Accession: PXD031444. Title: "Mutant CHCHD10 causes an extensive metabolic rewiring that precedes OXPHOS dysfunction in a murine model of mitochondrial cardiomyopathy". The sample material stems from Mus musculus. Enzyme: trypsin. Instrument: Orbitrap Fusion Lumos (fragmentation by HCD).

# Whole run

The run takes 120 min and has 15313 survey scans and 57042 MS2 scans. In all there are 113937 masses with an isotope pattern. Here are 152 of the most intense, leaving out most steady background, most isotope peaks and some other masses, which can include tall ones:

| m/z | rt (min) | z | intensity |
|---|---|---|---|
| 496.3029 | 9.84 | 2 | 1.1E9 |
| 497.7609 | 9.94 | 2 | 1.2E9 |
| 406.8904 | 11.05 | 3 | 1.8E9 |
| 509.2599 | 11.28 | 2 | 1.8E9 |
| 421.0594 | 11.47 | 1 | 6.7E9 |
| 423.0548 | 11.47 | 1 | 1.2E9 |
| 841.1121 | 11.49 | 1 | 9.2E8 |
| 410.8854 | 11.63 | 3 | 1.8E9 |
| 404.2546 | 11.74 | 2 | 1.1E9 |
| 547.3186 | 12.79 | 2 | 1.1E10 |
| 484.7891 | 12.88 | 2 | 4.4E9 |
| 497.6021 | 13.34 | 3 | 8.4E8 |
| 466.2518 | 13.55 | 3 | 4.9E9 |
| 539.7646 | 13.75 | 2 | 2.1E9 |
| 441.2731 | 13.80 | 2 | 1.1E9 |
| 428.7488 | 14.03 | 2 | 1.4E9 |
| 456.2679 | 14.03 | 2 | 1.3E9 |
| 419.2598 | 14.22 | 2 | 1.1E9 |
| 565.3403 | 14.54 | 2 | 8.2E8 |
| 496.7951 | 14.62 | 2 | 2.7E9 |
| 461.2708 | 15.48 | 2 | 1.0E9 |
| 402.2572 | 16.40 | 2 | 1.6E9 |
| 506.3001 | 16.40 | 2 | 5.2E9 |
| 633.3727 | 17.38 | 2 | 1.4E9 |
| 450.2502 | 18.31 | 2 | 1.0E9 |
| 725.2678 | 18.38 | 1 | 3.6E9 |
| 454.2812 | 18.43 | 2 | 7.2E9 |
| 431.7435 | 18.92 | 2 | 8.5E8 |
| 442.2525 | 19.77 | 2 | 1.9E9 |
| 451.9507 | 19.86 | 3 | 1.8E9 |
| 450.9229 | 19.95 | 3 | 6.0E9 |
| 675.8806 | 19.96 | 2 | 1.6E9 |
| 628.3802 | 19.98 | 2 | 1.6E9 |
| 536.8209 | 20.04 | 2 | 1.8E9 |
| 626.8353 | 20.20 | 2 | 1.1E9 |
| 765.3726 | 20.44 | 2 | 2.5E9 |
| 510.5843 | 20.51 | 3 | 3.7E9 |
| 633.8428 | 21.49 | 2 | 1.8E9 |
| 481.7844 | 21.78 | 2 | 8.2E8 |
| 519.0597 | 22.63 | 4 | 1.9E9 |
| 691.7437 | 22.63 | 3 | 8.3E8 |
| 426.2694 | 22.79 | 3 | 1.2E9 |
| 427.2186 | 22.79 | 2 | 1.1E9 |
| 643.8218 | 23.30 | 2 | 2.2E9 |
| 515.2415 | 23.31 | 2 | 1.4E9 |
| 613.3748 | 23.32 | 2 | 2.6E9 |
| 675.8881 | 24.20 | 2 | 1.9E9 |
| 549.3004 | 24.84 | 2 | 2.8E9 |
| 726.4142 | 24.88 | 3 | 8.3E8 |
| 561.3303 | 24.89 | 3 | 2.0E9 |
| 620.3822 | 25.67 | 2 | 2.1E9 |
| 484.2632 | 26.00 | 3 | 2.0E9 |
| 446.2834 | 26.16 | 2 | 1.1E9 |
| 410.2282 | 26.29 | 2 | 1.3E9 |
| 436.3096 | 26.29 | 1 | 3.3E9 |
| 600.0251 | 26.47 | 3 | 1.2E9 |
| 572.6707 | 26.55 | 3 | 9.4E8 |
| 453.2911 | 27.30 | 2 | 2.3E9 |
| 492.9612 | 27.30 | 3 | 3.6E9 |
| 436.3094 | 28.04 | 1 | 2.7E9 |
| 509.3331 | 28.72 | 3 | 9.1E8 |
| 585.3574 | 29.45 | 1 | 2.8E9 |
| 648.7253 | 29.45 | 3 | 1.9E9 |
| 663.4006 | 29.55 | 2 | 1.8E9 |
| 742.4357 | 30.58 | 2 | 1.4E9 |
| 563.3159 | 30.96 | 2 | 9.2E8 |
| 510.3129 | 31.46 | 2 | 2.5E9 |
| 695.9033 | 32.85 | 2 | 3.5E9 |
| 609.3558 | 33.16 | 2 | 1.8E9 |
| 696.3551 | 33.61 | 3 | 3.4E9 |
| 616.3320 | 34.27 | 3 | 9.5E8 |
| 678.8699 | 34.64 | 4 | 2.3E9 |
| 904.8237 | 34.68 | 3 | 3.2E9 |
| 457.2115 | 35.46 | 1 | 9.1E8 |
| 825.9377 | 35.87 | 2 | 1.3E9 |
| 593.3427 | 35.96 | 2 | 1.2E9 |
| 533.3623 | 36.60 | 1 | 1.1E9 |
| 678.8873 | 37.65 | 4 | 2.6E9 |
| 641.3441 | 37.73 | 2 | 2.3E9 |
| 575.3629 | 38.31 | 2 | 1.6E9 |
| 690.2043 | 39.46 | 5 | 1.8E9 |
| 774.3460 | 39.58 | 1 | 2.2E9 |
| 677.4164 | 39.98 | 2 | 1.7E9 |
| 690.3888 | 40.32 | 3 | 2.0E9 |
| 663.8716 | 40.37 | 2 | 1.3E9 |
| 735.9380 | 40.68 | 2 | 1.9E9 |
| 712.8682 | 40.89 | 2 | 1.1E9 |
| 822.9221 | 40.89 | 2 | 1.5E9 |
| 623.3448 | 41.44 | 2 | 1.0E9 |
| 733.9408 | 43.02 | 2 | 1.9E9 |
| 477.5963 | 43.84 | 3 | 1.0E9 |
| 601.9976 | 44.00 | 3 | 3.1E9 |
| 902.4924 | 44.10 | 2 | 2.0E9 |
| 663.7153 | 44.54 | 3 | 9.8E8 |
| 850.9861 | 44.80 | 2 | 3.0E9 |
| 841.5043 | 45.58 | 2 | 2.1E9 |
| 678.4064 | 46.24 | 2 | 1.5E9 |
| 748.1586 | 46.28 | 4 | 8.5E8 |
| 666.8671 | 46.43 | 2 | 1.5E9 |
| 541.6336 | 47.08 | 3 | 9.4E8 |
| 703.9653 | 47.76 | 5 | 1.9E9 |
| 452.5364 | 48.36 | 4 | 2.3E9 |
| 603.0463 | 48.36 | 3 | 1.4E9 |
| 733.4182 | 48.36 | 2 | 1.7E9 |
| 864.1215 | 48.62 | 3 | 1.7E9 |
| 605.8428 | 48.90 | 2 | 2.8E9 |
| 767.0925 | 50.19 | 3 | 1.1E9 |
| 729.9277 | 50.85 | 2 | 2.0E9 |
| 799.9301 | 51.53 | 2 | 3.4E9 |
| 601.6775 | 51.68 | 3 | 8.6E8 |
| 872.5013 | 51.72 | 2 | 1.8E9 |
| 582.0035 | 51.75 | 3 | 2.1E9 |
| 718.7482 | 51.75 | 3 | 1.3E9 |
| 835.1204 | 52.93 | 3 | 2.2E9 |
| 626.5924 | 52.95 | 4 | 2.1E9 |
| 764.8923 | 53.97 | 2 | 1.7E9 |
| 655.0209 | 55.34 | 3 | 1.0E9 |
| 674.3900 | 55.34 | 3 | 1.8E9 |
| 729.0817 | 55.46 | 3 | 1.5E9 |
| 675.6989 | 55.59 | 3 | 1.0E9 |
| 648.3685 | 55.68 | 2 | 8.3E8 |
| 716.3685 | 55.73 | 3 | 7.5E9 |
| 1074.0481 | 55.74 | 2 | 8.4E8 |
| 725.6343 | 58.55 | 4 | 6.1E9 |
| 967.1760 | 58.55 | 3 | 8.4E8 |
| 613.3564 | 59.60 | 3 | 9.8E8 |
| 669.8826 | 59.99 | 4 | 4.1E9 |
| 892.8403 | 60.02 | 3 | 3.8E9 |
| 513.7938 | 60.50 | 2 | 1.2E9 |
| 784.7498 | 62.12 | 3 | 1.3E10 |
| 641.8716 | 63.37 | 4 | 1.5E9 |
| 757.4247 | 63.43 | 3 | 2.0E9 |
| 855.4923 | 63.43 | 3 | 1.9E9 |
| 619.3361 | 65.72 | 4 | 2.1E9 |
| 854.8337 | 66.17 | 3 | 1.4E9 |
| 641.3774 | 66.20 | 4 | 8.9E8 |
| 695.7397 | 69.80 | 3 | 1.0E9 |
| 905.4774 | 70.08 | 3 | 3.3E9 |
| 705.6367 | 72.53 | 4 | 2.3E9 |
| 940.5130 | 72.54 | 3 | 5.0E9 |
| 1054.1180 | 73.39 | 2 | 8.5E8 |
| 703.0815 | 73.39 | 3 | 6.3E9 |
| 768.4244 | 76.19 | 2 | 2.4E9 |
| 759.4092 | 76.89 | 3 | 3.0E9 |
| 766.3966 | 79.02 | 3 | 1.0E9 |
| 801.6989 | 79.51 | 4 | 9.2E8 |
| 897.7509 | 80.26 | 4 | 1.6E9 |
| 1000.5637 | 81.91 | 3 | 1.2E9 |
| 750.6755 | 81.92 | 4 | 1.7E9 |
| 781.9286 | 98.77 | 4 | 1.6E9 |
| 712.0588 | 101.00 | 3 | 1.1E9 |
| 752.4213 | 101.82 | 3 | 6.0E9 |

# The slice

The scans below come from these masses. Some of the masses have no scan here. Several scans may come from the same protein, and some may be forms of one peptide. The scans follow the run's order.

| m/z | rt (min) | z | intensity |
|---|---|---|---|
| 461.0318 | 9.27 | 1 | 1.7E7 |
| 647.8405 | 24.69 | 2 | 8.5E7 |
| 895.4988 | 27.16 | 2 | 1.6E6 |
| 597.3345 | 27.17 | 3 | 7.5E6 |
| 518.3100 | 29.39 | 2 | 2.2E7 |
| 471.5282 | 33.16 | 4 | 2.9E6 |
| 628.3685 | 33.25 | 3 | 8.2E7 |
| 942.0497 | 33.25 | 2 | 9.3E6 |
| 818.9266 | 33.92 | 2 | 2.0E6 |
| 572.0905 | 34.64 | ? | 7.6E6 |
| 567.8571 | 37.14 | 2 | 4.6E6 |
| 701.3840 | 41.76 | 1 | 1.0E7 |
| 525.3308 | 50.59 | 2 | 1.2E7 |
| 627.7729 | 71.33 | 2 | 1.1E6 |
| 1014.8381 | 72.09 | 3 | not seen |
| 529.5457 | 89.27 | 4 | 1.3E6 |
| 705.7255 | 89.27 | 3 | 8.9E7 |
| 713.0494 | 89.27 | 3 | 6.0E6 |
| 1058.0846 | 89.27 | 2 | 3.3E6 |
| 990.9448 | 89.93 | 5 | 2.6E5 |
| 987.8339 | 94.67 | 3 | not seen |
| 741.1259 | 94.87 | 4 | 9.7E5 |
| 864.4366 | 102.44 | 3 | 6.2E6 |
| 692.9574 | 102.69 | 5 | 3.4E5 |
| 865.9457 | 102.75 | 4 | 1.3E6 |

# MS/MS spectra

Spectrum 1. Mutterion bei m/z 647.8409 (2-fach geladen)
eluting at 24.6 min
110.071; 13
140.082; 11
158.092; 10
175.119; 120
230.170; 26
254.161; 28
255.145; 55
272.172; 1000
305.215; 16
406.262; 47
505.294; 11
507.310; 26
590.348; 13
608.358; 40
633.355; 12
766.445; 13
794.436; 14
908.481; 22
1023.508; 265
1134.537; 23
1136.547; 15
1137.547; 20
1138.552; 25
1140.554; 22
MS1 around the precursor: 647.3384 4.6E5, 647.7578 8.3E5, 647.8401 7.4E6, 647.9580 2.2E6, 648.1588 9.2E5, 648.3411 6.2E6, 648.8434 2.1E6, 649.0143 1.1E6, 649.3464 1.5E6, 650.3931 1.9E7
Top hit: [TMTpro]-TTTWNDPR
Confidence in the match: 99%
From: BAG family molecular chaperone regulator 3 (Bag3, Q9JLV1)
Ions assigned:
272.172 y2
1023.508 b6
175.119 y1
255.145 y2-17
406.262 b1
608.358 b3
254.161 y2-18
507.310 b2
908.481 b5
305.215 tag ion
794.436 b4
590.348 b3-18
766.445 a4
158.092 y1-17

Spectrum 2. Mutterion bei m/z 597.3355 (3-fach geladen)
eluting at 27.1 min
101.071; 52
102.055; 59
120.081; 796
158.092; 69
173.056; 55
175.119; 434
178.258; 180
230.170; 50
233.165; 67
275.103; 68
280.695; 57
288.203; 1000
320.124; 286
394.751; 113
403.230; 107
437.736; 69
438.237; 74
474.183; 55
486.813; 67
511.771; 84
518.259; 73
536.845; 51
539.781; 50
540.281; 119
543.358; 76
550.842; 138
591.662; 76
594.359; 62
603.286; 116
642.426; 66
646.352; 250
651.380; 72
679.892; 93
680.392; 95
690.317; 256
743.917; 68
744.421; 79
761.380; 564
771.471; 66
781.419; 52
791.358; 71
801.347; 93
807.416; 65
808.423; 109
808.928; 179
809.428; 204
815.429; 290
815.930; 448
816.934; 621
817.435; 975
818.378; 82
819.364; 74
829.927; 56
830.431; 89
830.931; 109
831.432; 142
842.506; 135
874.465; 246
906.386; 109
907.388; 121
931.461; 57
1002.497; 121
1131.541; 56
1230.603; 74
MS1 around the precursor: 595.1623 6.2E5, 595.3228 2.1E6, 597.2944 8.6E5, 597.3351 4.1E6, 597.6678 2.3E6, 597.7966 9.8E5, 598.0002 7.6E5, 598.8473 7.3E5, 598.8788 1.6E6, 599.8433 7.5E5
Top hit: [TMTpro]-VRVEALQSGGGQER
Confidence in the match: 99%
From: Cysteine desulfurase (Nfs1, Q9Z1J3)
Ions assigned:
175.119 y1
690.317 y7
550.842 b7^2
842.506 b5-17
1002.497 y10
603.286 y6
394.751 b4^2
680.392 b11^2 13C
801.347 y8-17
679.892 b11^2
818.378 y8
744.421 b12^2 13C
543.358 b2-17
591.662 parent-17^3
1230.603 y12
651.380 b10^2
158.092 y1-17
743.917 b12^2
486.813 b6^2
771.471 b4-17
642.426 b3-17
594.359 b8^2
102.055 imm. E
931.461 y9
280.695 b2^2
1131.541 y11
101.071 imm. Q

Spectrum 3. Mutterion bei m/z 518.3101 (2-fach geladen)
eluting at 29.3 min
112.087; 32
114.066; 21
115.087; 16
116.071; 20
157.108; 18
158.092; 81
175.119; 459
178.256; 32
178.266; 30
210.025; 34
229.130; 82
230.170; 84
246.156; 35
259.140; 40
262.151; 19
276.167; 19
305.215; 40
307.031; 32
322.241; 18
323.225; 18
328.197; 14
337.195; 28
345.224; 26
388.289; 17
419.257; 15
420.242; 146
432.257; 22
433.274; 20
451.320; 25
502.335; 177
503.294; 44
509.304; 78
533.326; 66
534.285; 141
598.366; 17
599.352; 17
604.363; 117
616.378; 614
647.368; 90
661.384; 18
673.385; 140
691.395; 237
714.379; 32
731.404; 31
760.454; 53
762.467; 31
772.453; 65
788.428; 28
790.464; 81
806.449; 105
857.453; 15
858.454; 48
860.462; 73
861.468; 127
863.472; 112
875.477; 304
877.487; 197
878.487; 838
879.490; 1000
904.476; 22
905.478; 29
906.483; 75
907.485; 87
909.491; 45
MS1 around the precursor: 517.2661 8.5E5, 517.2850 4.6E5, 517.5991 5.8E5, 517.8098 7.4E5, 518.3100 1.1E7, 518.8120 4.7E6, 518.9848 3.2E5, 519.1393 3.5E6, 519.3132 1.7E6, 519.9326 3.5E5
Top hit: [TMTpro]-DLASVAR
Confidence in the match: 60%
Other candidates: [TMTpro]-DIASVAR (40%)
These differ only by I and L, which have the same mass.
From: Thrombospondin-1 (Thbs1, P35441) (or a close relative)
Ions assigned for the first candidate:
616.378 y6
175.119 y1
691.395 b4
420.242 b1
673.385 b4-18
604.363 b3
229.130 y2-17
158.092 y1-17
790.464 b5
509.304 parent-18^2
533.326 b2
772.453 b5-18
503.294 y5
305.215 tag ion
246.156 y2
112.087 imm. R-17
762.467 a5
345.224 y3
432.257 y4
157.108 y1-18
599.352 y6-17
598.366 y6-18
328.197 y3-17

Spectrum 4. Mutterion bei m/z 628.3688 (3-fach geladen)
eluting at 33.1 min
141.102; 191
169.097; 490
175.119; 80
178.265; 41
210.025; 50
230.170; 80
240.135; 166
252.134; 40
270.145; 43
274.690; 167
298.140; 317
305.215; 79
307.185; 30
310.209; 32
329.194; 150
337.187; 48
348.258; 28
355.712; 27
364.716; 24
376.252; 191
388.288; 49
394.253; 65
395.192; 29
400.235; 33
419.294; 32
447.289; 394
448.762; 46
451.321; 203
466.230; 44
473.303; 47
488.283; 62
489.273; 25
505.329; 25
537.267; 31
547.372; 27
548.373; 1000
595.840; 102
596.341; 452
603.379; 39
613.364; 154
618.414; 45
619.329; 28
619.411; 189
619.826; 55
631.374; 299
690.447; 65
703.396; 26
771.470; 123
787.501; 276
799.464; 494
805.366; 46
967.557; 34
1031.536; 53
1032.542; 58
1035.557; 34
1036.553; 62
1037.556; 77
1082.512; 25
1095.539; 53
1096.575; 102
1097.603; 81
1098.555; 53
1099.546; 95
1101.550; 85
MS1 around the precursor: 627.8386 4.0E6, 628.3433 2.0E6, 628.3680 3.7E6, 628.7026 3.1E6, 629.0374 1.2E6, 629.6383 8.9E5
Top hit: [TMTpro]-AAPSPAPAEPAAPK[TMTpro]
Confidence in the match: 99%
From: BAG family molecular chaperone regulator 3 (Bag3, Q9JLV1)
Ions assigned:
548.373 y2
799.464 b6
169.097 int. AP
447.289 b2
298.140 int. PAE
631.374 b4
787.501 y5
451.321 y1
376.252 b1
141.102 int. AP-28
619.411 y3
274.690 y2^2
240.135 int. APA
613.364 b4-18
771.470 a6
305.215 tag ion
394.253 y5^2
690.447 y4
337.187 int. PAPA
466.230 int. PAPAE
603.379 a4
967.557 b8
310.209 y3^2
419.294 a2
537.267 int. PAEPAA
395.192 int. PAEP
348.258 a1

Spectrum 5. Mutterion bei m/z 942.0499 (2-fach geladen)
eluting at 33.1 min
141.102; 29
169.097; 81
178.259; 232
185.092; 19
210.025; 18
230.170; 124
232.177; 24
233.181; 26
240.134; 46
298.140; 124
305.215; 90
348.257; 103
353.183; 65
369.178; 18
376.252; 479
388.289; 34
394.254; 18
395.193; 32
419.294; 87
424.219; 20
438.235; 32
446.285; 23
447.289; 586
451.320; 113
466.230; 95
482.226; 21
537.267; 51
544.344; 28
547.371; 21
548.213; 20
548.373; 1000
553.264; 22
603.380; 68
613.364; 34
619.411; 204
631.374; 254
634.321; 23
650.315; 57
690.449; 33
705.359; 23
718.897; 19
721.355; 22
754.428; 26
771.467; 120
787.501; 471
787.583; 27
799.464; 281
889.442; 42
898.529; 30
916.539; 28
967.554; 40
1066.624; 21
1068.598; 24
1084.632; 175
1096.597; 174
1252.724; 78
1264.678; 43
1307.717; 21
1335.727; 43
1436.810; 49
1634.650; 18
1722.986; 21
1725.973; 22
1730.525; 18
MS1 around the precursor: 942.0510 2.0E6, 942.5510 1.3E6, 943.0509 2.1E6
Same neutral mass as scan 4, at another charge and at about the same time. The peaks in common include scan 4's b4, b6, b8, y1, y2, y3, y4 and y5.
Top hit: [TMTpro]-AAPSPAPAEPAAPK[TMTpro]
Confidence in the match: 99%
From: BAG family molecular chaperone regulator 3 (Bag3, Q9JLV1)
Ions assigned:
548.373 y2
447.289 b2
376.252 b1
787.501 y5
799.464 b6
631.374 b4
619.411 y3
1084.632 y8
1096.597 b9
298.140 int. PAE
771.467 a6
451.320 y1
348.257 a1
466.230 int. PAPAE
305.215 tag ion
419.294 a2
169.097 int. AP
1252.724 y10
603.380 a4
353.183 int. APSP
537.267 int. PAEPAA
1436.810 y12
240.134 int. APA
1335.727 b12
1264.678 b11
967.554 b8
613.364 b4-18
690.449 y4
395.193 int. PAEP
898.529 y6-18
141.102 int. AP-28
544.344 b3
916.539 y6
754.428 y13^2
1068.598 a9
1066.624 y8-18
185.092 int. PS
369.178 int. APAE

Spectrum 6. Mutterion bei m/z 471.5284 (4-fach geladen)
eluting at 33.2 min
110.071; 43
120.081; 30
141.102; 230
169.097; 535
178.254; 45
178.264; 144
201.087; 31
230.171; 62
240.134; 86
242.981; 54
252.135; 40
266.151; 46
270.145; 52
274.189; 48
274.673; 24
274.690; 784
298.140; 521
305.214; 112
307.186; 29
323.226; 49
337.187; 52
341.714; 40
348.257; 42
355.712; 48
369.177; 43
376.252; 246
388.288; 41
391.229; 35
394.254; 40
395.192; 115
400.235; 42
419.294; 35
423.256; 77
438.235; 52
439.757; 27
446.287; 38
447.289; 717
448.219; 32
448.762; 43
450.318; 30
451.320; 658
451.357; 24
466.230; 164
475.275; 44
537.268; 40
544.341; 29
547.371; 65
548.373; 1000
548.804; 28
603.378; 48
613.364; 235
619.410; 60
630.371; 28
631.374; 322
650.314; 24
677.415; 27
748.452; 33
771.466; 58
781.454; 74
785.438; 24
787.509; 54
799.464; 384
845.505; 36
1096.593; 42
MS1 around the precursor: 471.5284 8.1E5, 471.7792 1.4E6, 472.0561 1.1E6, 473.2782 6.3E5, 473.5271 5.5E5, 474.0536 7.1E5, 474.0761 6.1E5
Same neutral mass as scan 4, at another charge and at about the same time. The peaks in common include scan 4's b2, b4, b6, y1, y2, y2^2, y3 and y5^2.
Top hit: [TMTpro]-AAPSPAPAEPAAPK[TMTpro]
Confidence in the match: 99%
From: BAG family molecular chaperone regulator 3 (Bag3, Q9JLV1)
Ions assigned:
548.373 y2
274.690 y2^2
447.289 b2
451.320 y1
169.097 int. AP
298.140 int. PAE
799.464 b6
631.374 b4
376.252 b1
613.364 b4-18
141.102 int. AP-28
466.230 int. PAPAE
395.192 int. PAEP
305.214 tag ion
240.134 int. APA
781.454 b6-18
619.410 y3
771.466 a6
337.187 int. PAPA
603.378 a4
266.151 int. PAP
369.177 int. APAE
1096.593 b9
348.257 a1
394.254 y5^2
537.268 int. PAEPAA
419.294 a2
201.087 int. AE
544.341 b3

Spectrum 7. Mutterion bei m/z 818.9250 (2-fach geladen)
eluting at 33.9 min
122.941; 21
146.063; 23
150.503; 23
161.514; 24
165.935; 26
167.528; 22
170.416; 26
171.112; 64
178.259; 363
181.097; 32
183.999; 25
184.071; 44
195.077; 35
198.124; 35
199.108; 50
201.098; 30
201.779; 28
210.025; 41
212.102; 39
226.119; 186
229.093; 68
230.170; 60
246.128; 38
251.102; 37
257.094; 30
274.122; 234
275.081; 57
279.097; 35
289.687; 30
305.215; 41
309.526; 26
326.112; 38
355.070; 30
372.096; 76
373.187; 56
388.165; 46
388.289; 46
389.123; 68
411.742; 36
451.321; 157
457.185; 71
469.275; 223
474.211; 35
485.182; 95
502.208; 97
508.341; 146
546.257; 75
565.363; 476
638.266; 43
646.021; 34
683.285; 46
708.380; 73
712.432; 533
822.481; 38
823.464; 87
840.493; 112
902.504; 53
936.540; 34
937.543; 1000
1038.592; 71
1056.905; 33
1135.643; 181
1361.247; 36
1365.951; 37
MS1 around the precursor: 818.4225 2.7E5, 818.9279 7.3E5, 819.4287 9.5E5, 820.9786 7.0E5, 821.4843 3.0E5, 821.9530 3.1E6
Top hit: LC[Carbamidomethyl]NNPTPQFGGK[TMTpro]
Confidence in the match: 99%
From: Thrombospondin-1 (Thbs1, P35441)
Ions assigned:
937.543 y6
712.432 y4
565.363 y3
274.122 b2
469.275 y6^2
226.119 int. PQ
1135.643 y8
451.321 y1
508.341 y2
840.493 y5
502.208 b4
485.182 b4-17
823.464 y5-17
1038.592 y7
389.123 int. C[Carbamidomethyl]NN
229.093 int. NN
171.112 int. PT-28
275.081 int. C[Carbamidomethyl]N
373.187 int. PQF
199.108 int. PT
388.165 b3
683.285 b6-17
305.215 tag ion
212.102 int. NP
246.128 a2
474.211 a4
198.124 int. PQ-28
181.097 int. PT-18
201.098 int. NN-28

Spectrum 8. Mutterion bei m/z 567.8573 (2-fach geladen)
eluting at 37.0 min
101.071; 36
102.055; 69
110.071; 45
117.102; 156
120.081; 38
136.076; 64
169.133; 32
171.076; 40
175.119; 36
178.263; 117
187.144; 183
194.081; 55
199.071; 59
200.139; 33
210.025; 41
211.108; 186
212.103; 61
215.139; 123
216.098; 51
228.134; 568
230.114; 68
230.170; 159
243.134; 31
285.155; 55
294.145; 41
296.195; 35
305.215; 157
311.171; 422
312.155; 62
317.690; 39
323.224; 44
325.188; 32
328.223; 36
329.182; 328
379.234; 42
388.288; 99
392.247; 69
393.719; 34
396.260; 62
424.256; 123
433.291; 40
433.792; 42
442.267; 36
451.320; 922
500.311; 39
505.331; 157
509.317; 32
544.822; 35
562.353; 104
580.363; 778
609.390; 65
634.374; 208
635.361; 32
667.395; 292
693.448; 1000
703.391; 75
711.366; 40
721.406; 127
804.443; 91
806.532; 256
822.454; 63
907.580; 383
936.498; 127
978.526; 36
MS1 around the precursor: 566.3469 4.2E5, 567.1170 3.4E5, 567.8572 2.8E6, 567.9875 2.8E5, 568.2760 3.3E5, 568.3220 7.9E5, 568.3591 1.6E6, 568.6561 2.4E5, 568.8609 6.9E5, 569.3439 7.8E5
Top hit: VQTILEK[TMTpro]
Confidence in the match: 98%
From: BAG family molecular chaperone regulator 3 (Bag3, Q9JLV1)
Ions assigned:
693.448 y3
451.320 y1
580.363 y2
228.134 b2
311.171 b3-18
907.580 y5
329.182 b3
806.532 y4
211.108 b2-17
187.144 int. TI-28
305.215 tag ion
215.139 int. TI
424.256 b4-18
562.353 y2-18
102.055 imm. E
230.114 int. QT
312.155 b3-17
212.103 int. QT-18
442.267 b4
101.071 imm. Q
328.223 int. TIL
200.139 a2
509.317 y6-18^2
243.134 int. LE

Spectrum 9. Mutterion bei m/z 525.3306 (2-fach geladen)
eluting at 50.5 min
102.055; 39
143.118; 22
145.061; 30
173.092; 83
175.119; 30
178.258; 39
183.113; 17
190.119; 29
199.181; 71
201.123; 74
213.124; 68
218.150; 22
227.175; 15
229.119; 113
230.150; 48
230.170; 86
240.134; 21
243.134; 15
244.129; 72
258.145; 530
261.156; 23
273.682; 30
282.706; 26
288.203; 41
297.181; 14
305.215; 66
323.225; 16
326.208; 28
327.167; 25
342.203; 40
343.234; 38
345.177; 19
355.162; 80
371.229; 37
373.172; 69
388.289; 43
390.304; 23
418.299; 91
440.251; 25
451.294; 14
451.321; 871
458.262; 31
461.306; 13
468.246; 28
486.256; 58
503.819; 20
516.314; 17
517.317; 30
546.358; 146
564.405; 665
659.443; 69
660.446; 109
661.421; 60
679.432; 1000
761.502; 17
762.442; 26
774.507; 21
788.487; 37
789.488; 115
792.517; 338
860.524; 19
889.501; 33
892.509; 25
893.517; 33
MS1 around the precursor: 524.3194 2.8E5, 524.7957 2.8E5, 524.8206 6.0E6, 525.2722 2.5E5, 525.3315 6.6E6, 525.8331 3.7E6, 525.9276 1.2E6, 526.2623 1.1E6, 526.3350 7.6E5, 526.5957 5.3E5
Top hit: SGIIDLK[TMTpro]
Confidence in the match: 95%
From: Cysteine desulfurase (Nfs1, Q9Z1J3)
Ions assigned:
679.432 y3
451.321 y1
564.405 y2
258.145 b3
792.517 y4
229.119 int. ID
201.123 int. ID-28
199.181 int. II-28
305.215 tag ion
661.421 y3-18
486.256 b5
230.150 a3
342.203 int. IID
343.234 a4
371.229 b4
458.262 a5
145.061 b2
468.246 b5-18
774.507 y4-18
240.134 b3-18
227.175 int. II

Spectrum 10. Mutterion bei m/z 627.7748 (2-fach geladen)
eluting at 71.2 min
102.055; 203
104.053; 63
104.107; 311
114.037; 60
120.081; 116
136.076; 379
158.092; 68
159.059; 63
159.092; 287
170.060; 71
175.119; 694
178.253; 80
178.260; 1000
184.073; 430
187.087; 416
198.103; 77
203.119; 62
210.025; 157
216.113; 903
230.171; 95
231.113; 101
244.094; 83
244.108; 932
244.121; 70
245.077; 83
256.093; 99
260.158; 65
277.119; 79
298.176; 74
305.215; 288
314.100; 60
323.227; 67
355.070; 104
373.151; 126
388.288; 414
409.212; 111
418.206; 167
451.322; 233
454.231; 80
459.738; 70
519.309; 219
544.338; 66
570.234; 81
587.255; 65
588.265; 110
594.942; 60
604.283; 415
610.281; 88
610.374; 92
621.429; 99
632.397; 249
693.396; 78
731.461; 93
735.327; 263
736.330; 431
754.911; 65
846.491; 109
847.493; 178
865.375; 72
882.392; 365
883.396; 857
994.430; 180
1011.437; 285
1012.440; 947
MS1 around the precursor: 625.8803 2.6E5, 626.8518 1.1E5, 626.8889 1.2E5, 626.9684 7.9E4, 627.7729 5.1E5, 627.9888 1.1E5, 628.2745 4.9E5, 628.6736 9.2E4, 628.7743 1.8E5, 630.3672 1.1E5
Top hit: no reliable match

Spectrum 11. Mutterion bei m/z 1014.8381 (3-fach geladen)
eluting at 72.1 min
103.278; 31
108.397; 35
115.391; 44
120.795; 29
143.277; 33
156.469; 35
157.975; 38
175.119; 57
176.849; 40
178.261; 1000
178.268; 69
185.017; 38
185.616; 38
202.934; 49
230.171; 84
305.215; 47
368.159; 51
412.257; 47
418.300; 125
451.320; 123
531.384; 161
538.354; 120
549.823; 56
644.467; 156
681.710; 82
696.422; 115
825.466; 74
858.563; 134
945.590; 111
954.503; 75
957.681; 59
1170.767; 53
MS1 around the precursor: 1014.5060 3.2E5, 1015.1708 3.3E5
Top hit: [TMTpro]-ILLVDSPGMGDGEDEQQEEGTSK[TMTpro]
Confidence in the match: 90%
From: General transcription factor 3C polypeptide 4 (Gtf3c4, Q8BMQ2)
Ions assigned:
531.384 b2
644.467 b3
858.563 b5
418.300 b1
451.320 y1
538.354 y2
696.422 y4
945.590 b6
954.503 y6
825.466 y5
305.215 tag ion

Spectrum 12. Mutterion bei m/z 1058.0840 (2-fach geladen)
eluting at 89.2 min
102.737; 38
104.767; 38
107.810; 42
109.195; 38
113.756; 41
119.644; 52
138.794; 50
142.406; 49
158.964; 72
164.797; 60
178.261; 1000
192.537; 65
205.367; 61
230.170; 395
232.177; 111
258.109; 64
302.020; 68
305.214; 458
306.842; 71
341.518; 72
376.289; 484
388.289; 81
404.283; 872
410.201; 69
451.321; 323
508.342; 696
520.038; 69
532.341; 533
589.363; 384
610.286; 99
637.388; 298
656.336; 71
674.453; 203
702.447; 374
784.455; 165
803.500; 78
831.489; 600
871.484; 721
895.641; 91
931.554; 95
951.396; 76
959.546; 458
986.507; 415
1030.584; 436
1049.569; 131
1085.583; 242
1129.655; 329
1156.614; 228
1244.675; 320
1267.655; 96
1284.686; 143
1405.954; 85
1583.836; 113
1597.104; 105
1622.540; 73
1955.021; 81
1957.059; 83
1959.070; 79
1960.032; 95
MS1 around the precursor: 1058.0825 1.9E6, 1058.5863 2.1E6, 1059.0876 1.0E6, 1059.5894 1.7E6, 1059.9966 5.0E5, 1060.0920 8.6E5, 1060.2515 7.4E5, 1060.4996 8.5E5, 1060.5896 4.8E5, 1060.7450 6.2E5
Top hit: [TMTpro]-VQGLEQAVDSFEGK[TMTpro]
Confidence in the match: 99%
From: BAG family molecular chaperone regulator 3 (Bag3, Q9JLV1)
Ions assigned:
404.283 b1
871.484 y5
508.342 y2
831.489 b5
532.341 b2
376.289 a1
305.214 tag ion
959.546 b6
1030.584 b7
986.507 y6
589.363 b3
702.447 b4
1129.655 b8
451.321 y1
1244.675 b9
637.388 y3
1085.583 y7
1156.614 y8
674.453 a4
784.455 y4
1284.686 y9
1049.569 parent-17^2
1583.836 y12
1267.655 y9-17
931.554 a6
803.500 a5
258.109 int. EQ

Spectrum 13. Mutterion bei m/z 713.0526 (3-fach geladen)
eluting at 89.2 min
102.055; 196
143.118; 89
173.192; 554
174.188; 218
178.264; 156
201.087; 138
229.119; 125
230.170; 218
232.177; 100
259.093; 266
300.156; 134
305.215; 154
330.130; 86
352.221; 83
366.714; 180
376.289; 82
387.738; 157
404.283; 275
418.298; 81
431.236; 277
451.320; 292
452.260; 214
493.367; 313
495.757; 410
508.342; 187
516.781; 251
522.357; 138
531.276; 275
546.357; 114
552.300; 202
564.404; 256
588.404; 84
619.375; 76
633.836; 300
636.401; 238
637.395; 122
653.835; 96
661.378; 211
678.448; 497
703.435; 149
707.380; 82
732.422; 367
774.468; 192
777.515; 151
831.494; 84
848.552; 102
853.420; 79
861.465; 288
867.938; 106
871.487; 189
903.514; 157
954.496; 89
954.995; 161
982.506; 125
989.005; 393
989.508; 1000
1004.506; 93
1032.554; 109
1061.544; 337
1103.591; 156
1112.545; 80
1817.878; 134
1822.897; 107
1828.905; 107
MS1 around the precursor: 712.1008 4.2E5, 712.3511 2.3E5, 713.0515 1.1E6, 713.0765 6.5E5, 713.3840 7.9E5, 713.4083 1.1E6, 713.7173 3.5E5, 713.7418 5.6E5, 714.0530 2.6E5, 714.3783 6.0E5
Top hit: [TMTpro]-VQGLEQAVDSFEGK[TMTpro] with a sodium ion in place of a proton (+21.982 Da) (unlocalised)
Confidence in the match: 40%
From: BAG family molecular chaperone regulator 3 (Bag3, Q9JLV1), if the peptide is right
Ions assigned:
451.320 y1
404.283 b1
102.055 imm. E
871.487 y5
508.342 y2
305.215 tag ion
637.395 y3
653.835 y9^2
831.494 b5
376.289 a1
707.380 parent-17^3
619.375 y3-18

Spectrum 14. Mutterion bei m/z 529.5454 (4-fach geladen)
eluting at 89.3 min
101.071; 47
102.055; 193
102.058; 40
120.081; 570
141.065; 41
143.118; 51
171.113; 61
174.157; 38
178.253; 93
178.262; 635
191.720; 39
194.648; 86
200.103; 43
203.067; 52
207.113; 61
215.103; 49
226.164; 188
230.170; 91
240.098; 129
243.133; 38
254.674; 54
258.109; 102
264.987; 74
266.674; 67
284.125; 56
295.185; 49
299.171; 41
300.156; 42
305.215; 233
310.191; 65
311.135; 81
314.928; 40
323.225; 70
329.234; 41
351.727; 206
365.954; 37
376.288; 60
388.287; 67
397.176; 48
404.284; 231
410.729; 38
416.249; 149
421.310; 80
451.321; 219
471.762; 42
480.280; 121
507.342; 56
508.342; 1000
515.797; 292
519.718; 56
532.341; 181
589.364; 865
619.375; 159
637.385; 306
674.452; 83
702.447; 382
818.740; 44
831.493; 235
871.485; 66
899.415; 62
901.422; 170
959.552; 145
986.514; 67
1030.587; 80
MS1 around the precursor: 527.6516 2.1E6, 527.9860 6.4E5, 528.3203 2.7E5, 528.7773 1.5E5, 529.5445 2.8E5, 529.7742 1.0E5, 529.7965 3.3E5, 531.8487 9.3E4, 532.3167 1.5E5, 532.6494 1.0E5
Same neutral mass as scan 12, at another charge and at about the same time. Shared peaks include scan 12's b5, b6, b7, y1, y2, y3, y5 and y6.
Top hit: [TMTpro]-VQGLEQAVDSFEGK[TMTpro]
Confidence in the match: 99%
From: BAG family molecular chaperone regulator 3 (Bag3, Q9JLV1)
Ions assigned:
508.342 y2
589.364 b3
120.081 imm. F
702.447 b4
637.385 y3
831.493 b5
305.215 tag ion
404.284 b1
451.321 y1
102.055 imm. E
226.164 y1^2
532.341 b2
619.375 y3-18
959.552 b6
240.098 int. EQ-18
258.109 int. EQ
674.452 a4
1030.587 b7
986.514 y6
871.485 y5
310.191 y3-18^2
171.113 int. GL
376.288 a1
254.674 y2^2
203.067 int. DS
143.118 int. GL-28
215.103 int. VD
101.071 imm. Q
200.103 int. QA
300.156 int. GLE
299.171 int. QGL
243.133 int. LE

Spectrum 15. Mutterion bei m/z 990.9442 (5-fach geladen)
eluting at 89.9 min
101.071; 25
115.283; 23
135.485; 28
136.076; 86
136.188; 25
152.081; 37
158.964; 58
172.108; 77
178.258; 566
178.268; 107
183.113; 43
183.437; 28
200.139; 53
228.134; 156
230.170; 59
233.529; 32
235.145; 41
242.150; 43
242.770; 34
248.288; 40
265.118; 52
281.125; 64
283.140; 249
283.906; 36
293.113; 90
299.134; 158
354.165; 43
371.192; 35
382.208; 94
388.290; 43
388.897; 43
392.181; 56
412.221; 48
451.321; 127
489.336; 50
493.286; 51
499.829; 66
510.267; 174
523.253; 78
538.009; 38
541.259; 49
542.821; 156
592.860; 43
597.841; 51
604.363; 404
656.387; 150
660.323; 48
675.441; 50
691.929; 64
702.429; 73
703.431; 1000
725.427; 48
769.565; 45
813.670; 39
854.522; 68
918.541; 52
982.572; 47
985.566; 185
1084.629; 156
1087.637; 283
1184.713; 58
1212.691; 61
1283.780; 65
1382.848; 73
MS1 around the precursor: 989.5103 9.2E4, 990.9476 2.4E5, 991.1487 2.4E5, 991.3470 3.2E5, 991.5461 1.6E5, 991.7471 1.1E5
Top hit: [TMTpro]-AIDVPGQVQVYELQPSNLEAEQPLQEIM[Oxidation]GAVVADK[TMTpro]DK[TMTpro]
Confidence in the match: 90%
From: BAG family molecular chaperone regulator 3 (Bag3, Q9JLV1)
Ions assigned:
703.431 b4
604.363 b3
283.140 int. PGQ
985.566 b7
510.267 int. PGQVQ
299.134 int. PSN
228.134 int. GAV
1084.629 b8
451.321 y1
382.208 int. VPGQ
136.076 imm. Y
1382.848 y7
499.829 y3^2
1283.780 y6
281.125 int. PSN-18
691.929 y7^2
1212.691 b9
1184.713 y5
392.181 int. VYE
675.441 a4
489.336 b2
541.259 int. PSNLE
412.221 int. PSNL
592.860 y5^2
371.192 int. ELQ
101.071 imm. Q

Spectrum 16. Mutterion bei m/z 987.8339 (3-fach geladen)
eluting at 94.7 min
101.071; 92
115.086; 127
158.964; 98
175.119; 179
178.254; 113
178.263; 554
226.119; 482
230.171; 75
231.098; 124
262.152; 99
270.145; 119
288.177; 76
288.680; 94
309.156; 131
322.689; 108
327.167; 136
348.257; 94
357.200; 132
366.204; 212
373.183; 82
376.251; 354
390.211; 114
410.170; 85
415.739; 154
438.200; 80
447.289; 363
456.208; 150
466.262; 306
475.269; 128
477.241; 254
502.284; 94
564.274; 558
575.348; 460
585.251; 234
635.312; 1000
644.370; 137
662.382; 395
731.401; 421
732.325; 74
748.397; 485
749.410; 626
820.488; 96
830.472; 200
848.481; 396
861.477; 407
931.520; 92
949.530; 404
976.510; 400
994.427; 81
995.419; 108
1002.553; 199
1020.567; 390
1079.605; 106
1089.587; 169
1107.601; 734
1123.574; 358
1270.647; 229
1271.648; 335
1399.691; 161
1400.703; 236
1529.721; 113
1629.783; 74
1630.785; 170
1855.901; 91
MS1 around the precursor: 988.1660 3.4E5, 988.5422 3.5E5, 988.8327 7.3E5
Top hit: [TMTpro]-AAQSSVTASPQTEEFFDLIASSQSR
Confidence in the match: 99%
From: G-protein-signaling modulator 1 (Gpsm1, Q6IR34)
Ions assigned:
635.312 y6
1107.601 b9
749.410 b5
564.274 y5
748.397 y7
226.119 int. PQ
575.348 b3
731.401 b5-18
861.477 y8
949.530 b7
976.510 y9
848.481 b6
662.382 b4
1020.567 b8
447.289 b2
1123.574 y10
376.251 b1
1271.648 y11 13C
477.241 y4
1400.703 y12 13C
585.251 int. PQTEE
1270.647 y11
830.472 b6-18
1002.553 b8-18
175.119 y1
1089.587 b9-18
1399.691 y12
456.208 int. PQTE
644.370 b4-18
327.167 int. PQT
309.156 y6-18^2
231.098 int. TE
390.211 y3
1079.605 a9
262.152 y2
820.488 a6
348.257 a1
101.071 imm. Q
931.520 b7-18
410.170 int. FFD
373.183 y3-17
732.325 int. PQTEEF
1629.783 y14

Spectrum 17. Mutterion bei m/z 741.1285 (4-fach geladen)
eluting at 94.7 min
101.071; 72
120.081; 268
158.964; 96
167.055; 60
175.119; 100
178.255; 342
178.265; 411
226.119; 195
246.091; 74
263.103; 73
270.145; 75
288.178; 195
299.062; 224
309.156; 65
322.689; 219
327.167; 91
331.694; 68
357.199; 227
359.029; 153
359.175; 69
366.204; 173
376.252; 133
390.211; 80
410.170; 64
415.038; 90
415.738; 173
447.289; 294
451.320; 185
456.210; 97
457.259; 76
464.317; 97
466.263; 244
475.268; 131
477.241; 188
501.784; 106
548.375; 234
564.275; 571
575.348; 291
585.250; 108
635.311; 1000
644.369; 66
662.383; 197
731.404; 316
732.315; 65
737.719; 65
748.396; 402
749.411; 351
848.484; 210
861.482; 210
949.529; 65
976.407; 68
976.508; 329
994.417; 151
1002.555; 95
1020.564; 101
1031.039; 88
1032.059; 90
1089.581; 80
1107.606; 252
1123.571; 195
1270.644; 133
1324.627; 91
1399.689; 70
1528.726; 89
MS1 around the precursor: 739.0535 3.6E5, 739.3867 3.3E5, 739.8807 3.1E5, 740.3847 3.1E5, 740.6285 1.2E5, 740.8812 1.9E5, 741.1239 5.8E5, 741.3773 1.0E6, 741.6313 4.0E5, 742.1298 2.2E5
Same neutral mass as scan 16, in a different charge state and at about the same time. Shared peaks include that scan's y5, y6, y7, y8, y9, y10, y11 and y12.
Top hit: [TMTpro]-AAQSSVTASPQTEEFFDLIASSQSR
Confidence in the match: 99%
From: G-protein-signaling modulator 1 (Gpsm1, Q6IR34)
Ions assigned:
635.311 y6
564.275 y5
748.396 y7
749.411 b5
976.508 y9
731.404 b5-18
447.289 b2
575.348 b3
120.081 imm. F
1107.606 b9
861.482 y8
848.484 b6
662.383 b4
226.119 int. PQ
1123.571 y10
477.241 y4
376.252 b1
1270.644 y11
585.250 int. PQTEE
1020.564 b8
175.119 y1
456.210 int. PQTE
1002.555 b8-18
327.167 int. PQT
1528.726 y13
390.211 y3
1089.581 b9-18
263.103 int. FD
101.071 imm. Q
1399.689 y12
644.369 b4-18
309.156 y6-18^2
949.529 b7
410.170 int. FFD

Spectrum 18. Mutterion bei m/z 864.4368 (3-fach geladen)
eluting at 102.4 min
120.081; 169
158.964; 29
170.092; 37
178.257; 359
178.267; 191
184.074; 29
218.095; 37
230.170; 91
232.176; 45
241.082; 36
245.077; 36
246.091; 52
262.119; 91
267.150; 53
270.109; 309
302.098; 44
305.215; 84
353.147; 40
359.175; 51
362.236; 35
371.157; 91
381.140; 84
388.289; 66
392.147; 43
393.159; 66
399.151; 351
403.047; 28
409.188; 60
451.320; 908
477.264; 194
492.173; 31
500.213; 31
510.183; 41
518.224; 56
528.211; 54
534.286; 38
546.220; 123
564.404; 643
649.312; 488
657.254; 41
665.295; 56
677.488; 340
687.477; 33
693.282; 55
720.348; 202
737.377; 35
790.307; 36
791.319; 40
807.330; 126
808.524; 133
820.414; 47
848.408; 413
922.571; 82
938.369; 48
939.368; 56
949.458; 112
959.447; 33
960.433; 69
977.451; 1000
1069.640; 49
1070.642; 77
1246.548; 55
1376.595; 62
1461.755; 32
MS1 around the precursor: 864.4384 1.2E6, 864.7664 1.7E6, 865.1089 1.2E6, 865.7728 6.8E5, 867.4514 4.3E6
Top hit: [TMTpro]-GDGDAQEPGDEFFNMLIK[TMTpro]
Confidence in the match: 99%
From: G-protein-signaling modulator 1 (Gpsm1, Q6IR34)
Ions assigned:
977.451 b7
451.320 y1
564.404 y2
649.312 b4
848.408 b6
399.151 int. EPGD
677.488 y3
270.109 int. PGD
720.348 b5
477.264 b2
120.081 imm. F
808.524 y4
546.220 int. PGDEF
949.458 a7
262.119 int. FN
305.215 tag ion
922.571 y5
393.159 int. FNM
409.188 int. FFN
1246.548 b10
246.091 int. NM
359.175 int. NML
1069.640 y6
820.414 a6
302.098 int. GDE
392.147 int. DEF
534.286 b3
218.095 int. NM-28
245.077 int. DE
362.236 b1
959.447 b7-18

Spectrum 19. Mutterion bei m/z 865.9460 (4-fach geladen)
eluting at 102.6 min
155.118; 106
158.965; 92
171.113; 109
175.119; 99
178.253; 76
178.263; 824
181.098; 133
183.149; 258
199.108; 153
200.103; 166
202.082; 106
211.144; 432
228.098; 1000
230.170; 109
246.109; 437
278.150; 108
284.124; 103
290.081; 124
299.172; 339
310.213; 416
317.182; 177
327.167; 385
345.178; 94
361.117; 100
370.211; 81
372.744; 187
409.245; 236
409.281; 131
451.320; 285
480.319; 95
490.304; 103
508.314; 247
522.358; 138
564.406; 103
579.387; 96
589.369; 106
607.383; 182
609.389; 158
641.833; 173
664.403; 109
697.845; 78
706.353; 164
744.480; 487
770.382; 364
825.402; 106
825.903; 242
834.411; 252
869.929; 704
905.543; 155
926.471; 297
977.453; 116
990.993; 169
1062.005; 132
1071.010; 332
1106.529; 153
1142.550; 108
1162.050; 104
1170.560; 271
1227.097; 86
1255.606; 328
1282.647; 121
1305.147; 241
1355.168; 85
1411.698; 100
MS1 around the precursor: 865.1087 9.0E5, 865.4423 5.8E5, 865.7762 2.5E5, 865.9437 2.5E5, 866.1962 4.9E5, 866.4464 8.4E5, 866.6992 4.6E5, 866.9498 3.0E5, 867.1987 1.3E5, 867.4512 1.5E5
Top hit: SGTVPTPLVVGLGAAC[Carbamidomethyl]ELAQQEMEYDHK[TMTpro]R
Confidence in the match: 99%
From: Cysteine desulfurase (Nfs1, Q9Z1J3)
Ions assigned:
228.098 b3-18
869.929 y11^2
744.480 y3
246.109 b3
211.144 int. PL
310.213 int. PLV
327.167 b4-18
770.382 y9^2
299.172 int. GLGA
1071.010 y14^2
1255.606 y19^2
926.471 y12^2
1170.560 y17^2
183.149 int. PL-28
834.411 y10^2
508.314 int. PTPLV
825.903 y10-17^2
1305.147 y20^2
409.245 int. PTPL
372.744 y3^2
607.383 int. PTPLVV
317.182 a4
641.833 y7^2
990.993 y13^2
200.103 int. AQ
706.353 y8^2
1106.529 y15^2
199.108 int. PT
181.098 int. PT-18
1062.005 y14-18^2
409.281 int. PLVV
290.081 int. C[Carbamidomethyl]E
1282.647 y7
171.113 int. GL
825.402 y10-18^2
1162.050 y17-17^2
1411.698 y8
361.117 int. AC[Carbamidomethyl]E
175.119 y1
579.387 int. PLVVGL
345.178 b4
1227.097 y18^2
697.845 y8-17^2

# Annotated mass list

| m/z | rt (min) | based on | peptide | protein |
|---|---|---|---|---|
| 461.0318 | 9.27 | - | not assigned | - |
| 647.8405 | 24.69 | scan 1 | [TMTpro]-TTTWNDPR | Bag3 |
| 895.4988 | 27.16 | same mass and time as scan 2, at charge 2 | [TMTpro]-VRVEALQSGGGQER | Nfs1 |
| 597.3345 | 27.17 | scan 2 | [TMTpro]-VRVEALQSGGGQER | Nfs1 |
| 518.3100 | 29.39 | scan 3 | [TMTpro]-DLASVAR (I or L uncertain) | Thbs1 (or a close relative) |
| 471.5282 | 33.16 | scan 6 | [TMTpro]-AAPSPAPAEPAAPK[TMTpro] | Bag3 |
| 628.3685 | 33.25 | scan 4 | [TMTpro]-AAPSPAPAEPAAPK[TMTpro] | Bag3 |
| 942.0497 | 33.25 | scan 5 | [TMTpro]-AAPSPAPAEPAAPK[TMTpro] | Bag3 |
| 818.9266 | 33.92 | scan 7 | LC[Carbamidomethyl]NNPTPQFGGK[TMTpro] | Thbs1 |
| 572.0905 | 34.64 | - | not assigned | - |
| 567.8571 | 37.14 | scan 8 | VQTILEK[TMTpro] | Bag3 |
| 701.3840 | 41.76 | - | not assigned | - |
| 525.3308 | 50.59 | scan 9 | SGIIDLK[TMTpro] | Nfs1 |
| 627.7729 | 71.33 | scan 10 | not assigned | - |
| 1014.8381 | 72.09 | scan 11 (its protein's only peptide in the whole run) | [TMTpro]-ILLVDSPGMGDGEDEQQEEGTSK[TMTpro] | Gtf3c4 (rests on one peptide) |
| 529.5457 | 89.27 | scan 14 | [TMTpro]-VQGLEQAVDSFEGK[TMTpro] | Bag3 |
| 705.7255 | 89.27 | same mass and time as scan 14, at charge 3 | [TMTpro]-VQGLEQAVDSFEGK[TMTpro] | Bag3 |
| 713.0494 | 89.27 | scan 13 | [TMTpro]-VQGLEQAVDSFEGK[TMTpro], carrying a sodium ion in place of a proton (+21.982 Da) at an undetermined site (only a guess) | Bag3, if the peptide is right |
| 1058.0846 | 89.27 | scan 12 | [TMTpro]-VQGLEQAVDSFEGK[TMTpro] | Bag3 |
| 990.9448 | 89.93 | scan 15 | [TMTpro]-AIDVPGQVQVYELQPSNLEAEQPLQEIM[Oxidation]GAVVADK[TMTpro]DK[TMTpro] | Bag3 |
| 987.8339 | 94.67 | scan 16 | [TMTpro]-AAQSSVTASPQTEEFFDLIASSQSR | Gpsm1 |
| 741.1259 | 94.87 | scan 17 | [TMTpro]-AAQSSVTASPQTEEFFDLIASSQSR | Gpsm1 |
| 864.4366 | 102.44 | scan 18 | [TMTpro]-GDGDAQEPGDEFFNMLIK[TMTpro] | Gpsm1 |
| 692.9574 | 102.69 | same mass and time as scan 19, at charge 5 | SGTVPTPLVVGLGAAC[Carbamidomethyl]ELAQQEMEYDHK[TMTpro]R | Nfs1 |
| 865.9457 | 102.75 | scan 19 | SGTVPTPLVVGLGAAC[Carbamidomethyl]ELAQQEMEYDHK[TMTpro]R | Nfs1 |

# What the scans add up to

- Scans 1, 4, 5, 6, 8, 12, 14 and 15: 5 peptides of BAG family molecular chaperone regulator 3 (Bag3, Q9JLV1). These scans cover residues 48-55, 401-414, 437-450, 492-498 and 503-539 of its 577 residues. Scan 13 may belong here too.
- Scans 2, 9 and 19: 3 peptides of Cysteine desulfurase (Nfs1, Q9Z1J3). These scans cover residues 183-189, 278-291 and 295-323 of its 459 residues.
- Scans 3 and 7: 2 peptides of Thrombospondin-1 (Thbs1, P35441). These scans cover residues 190-196 and 518-529 of its 1170 residues. 1 of the peptides could also come from a close relative.
- Scans 16, 17 and 18: 2 peptides of G-protein-signaling modulator 1 (Gpsm1, Q6IR34). These scans cover residues 535-559 and 586-603 of its 673 residues.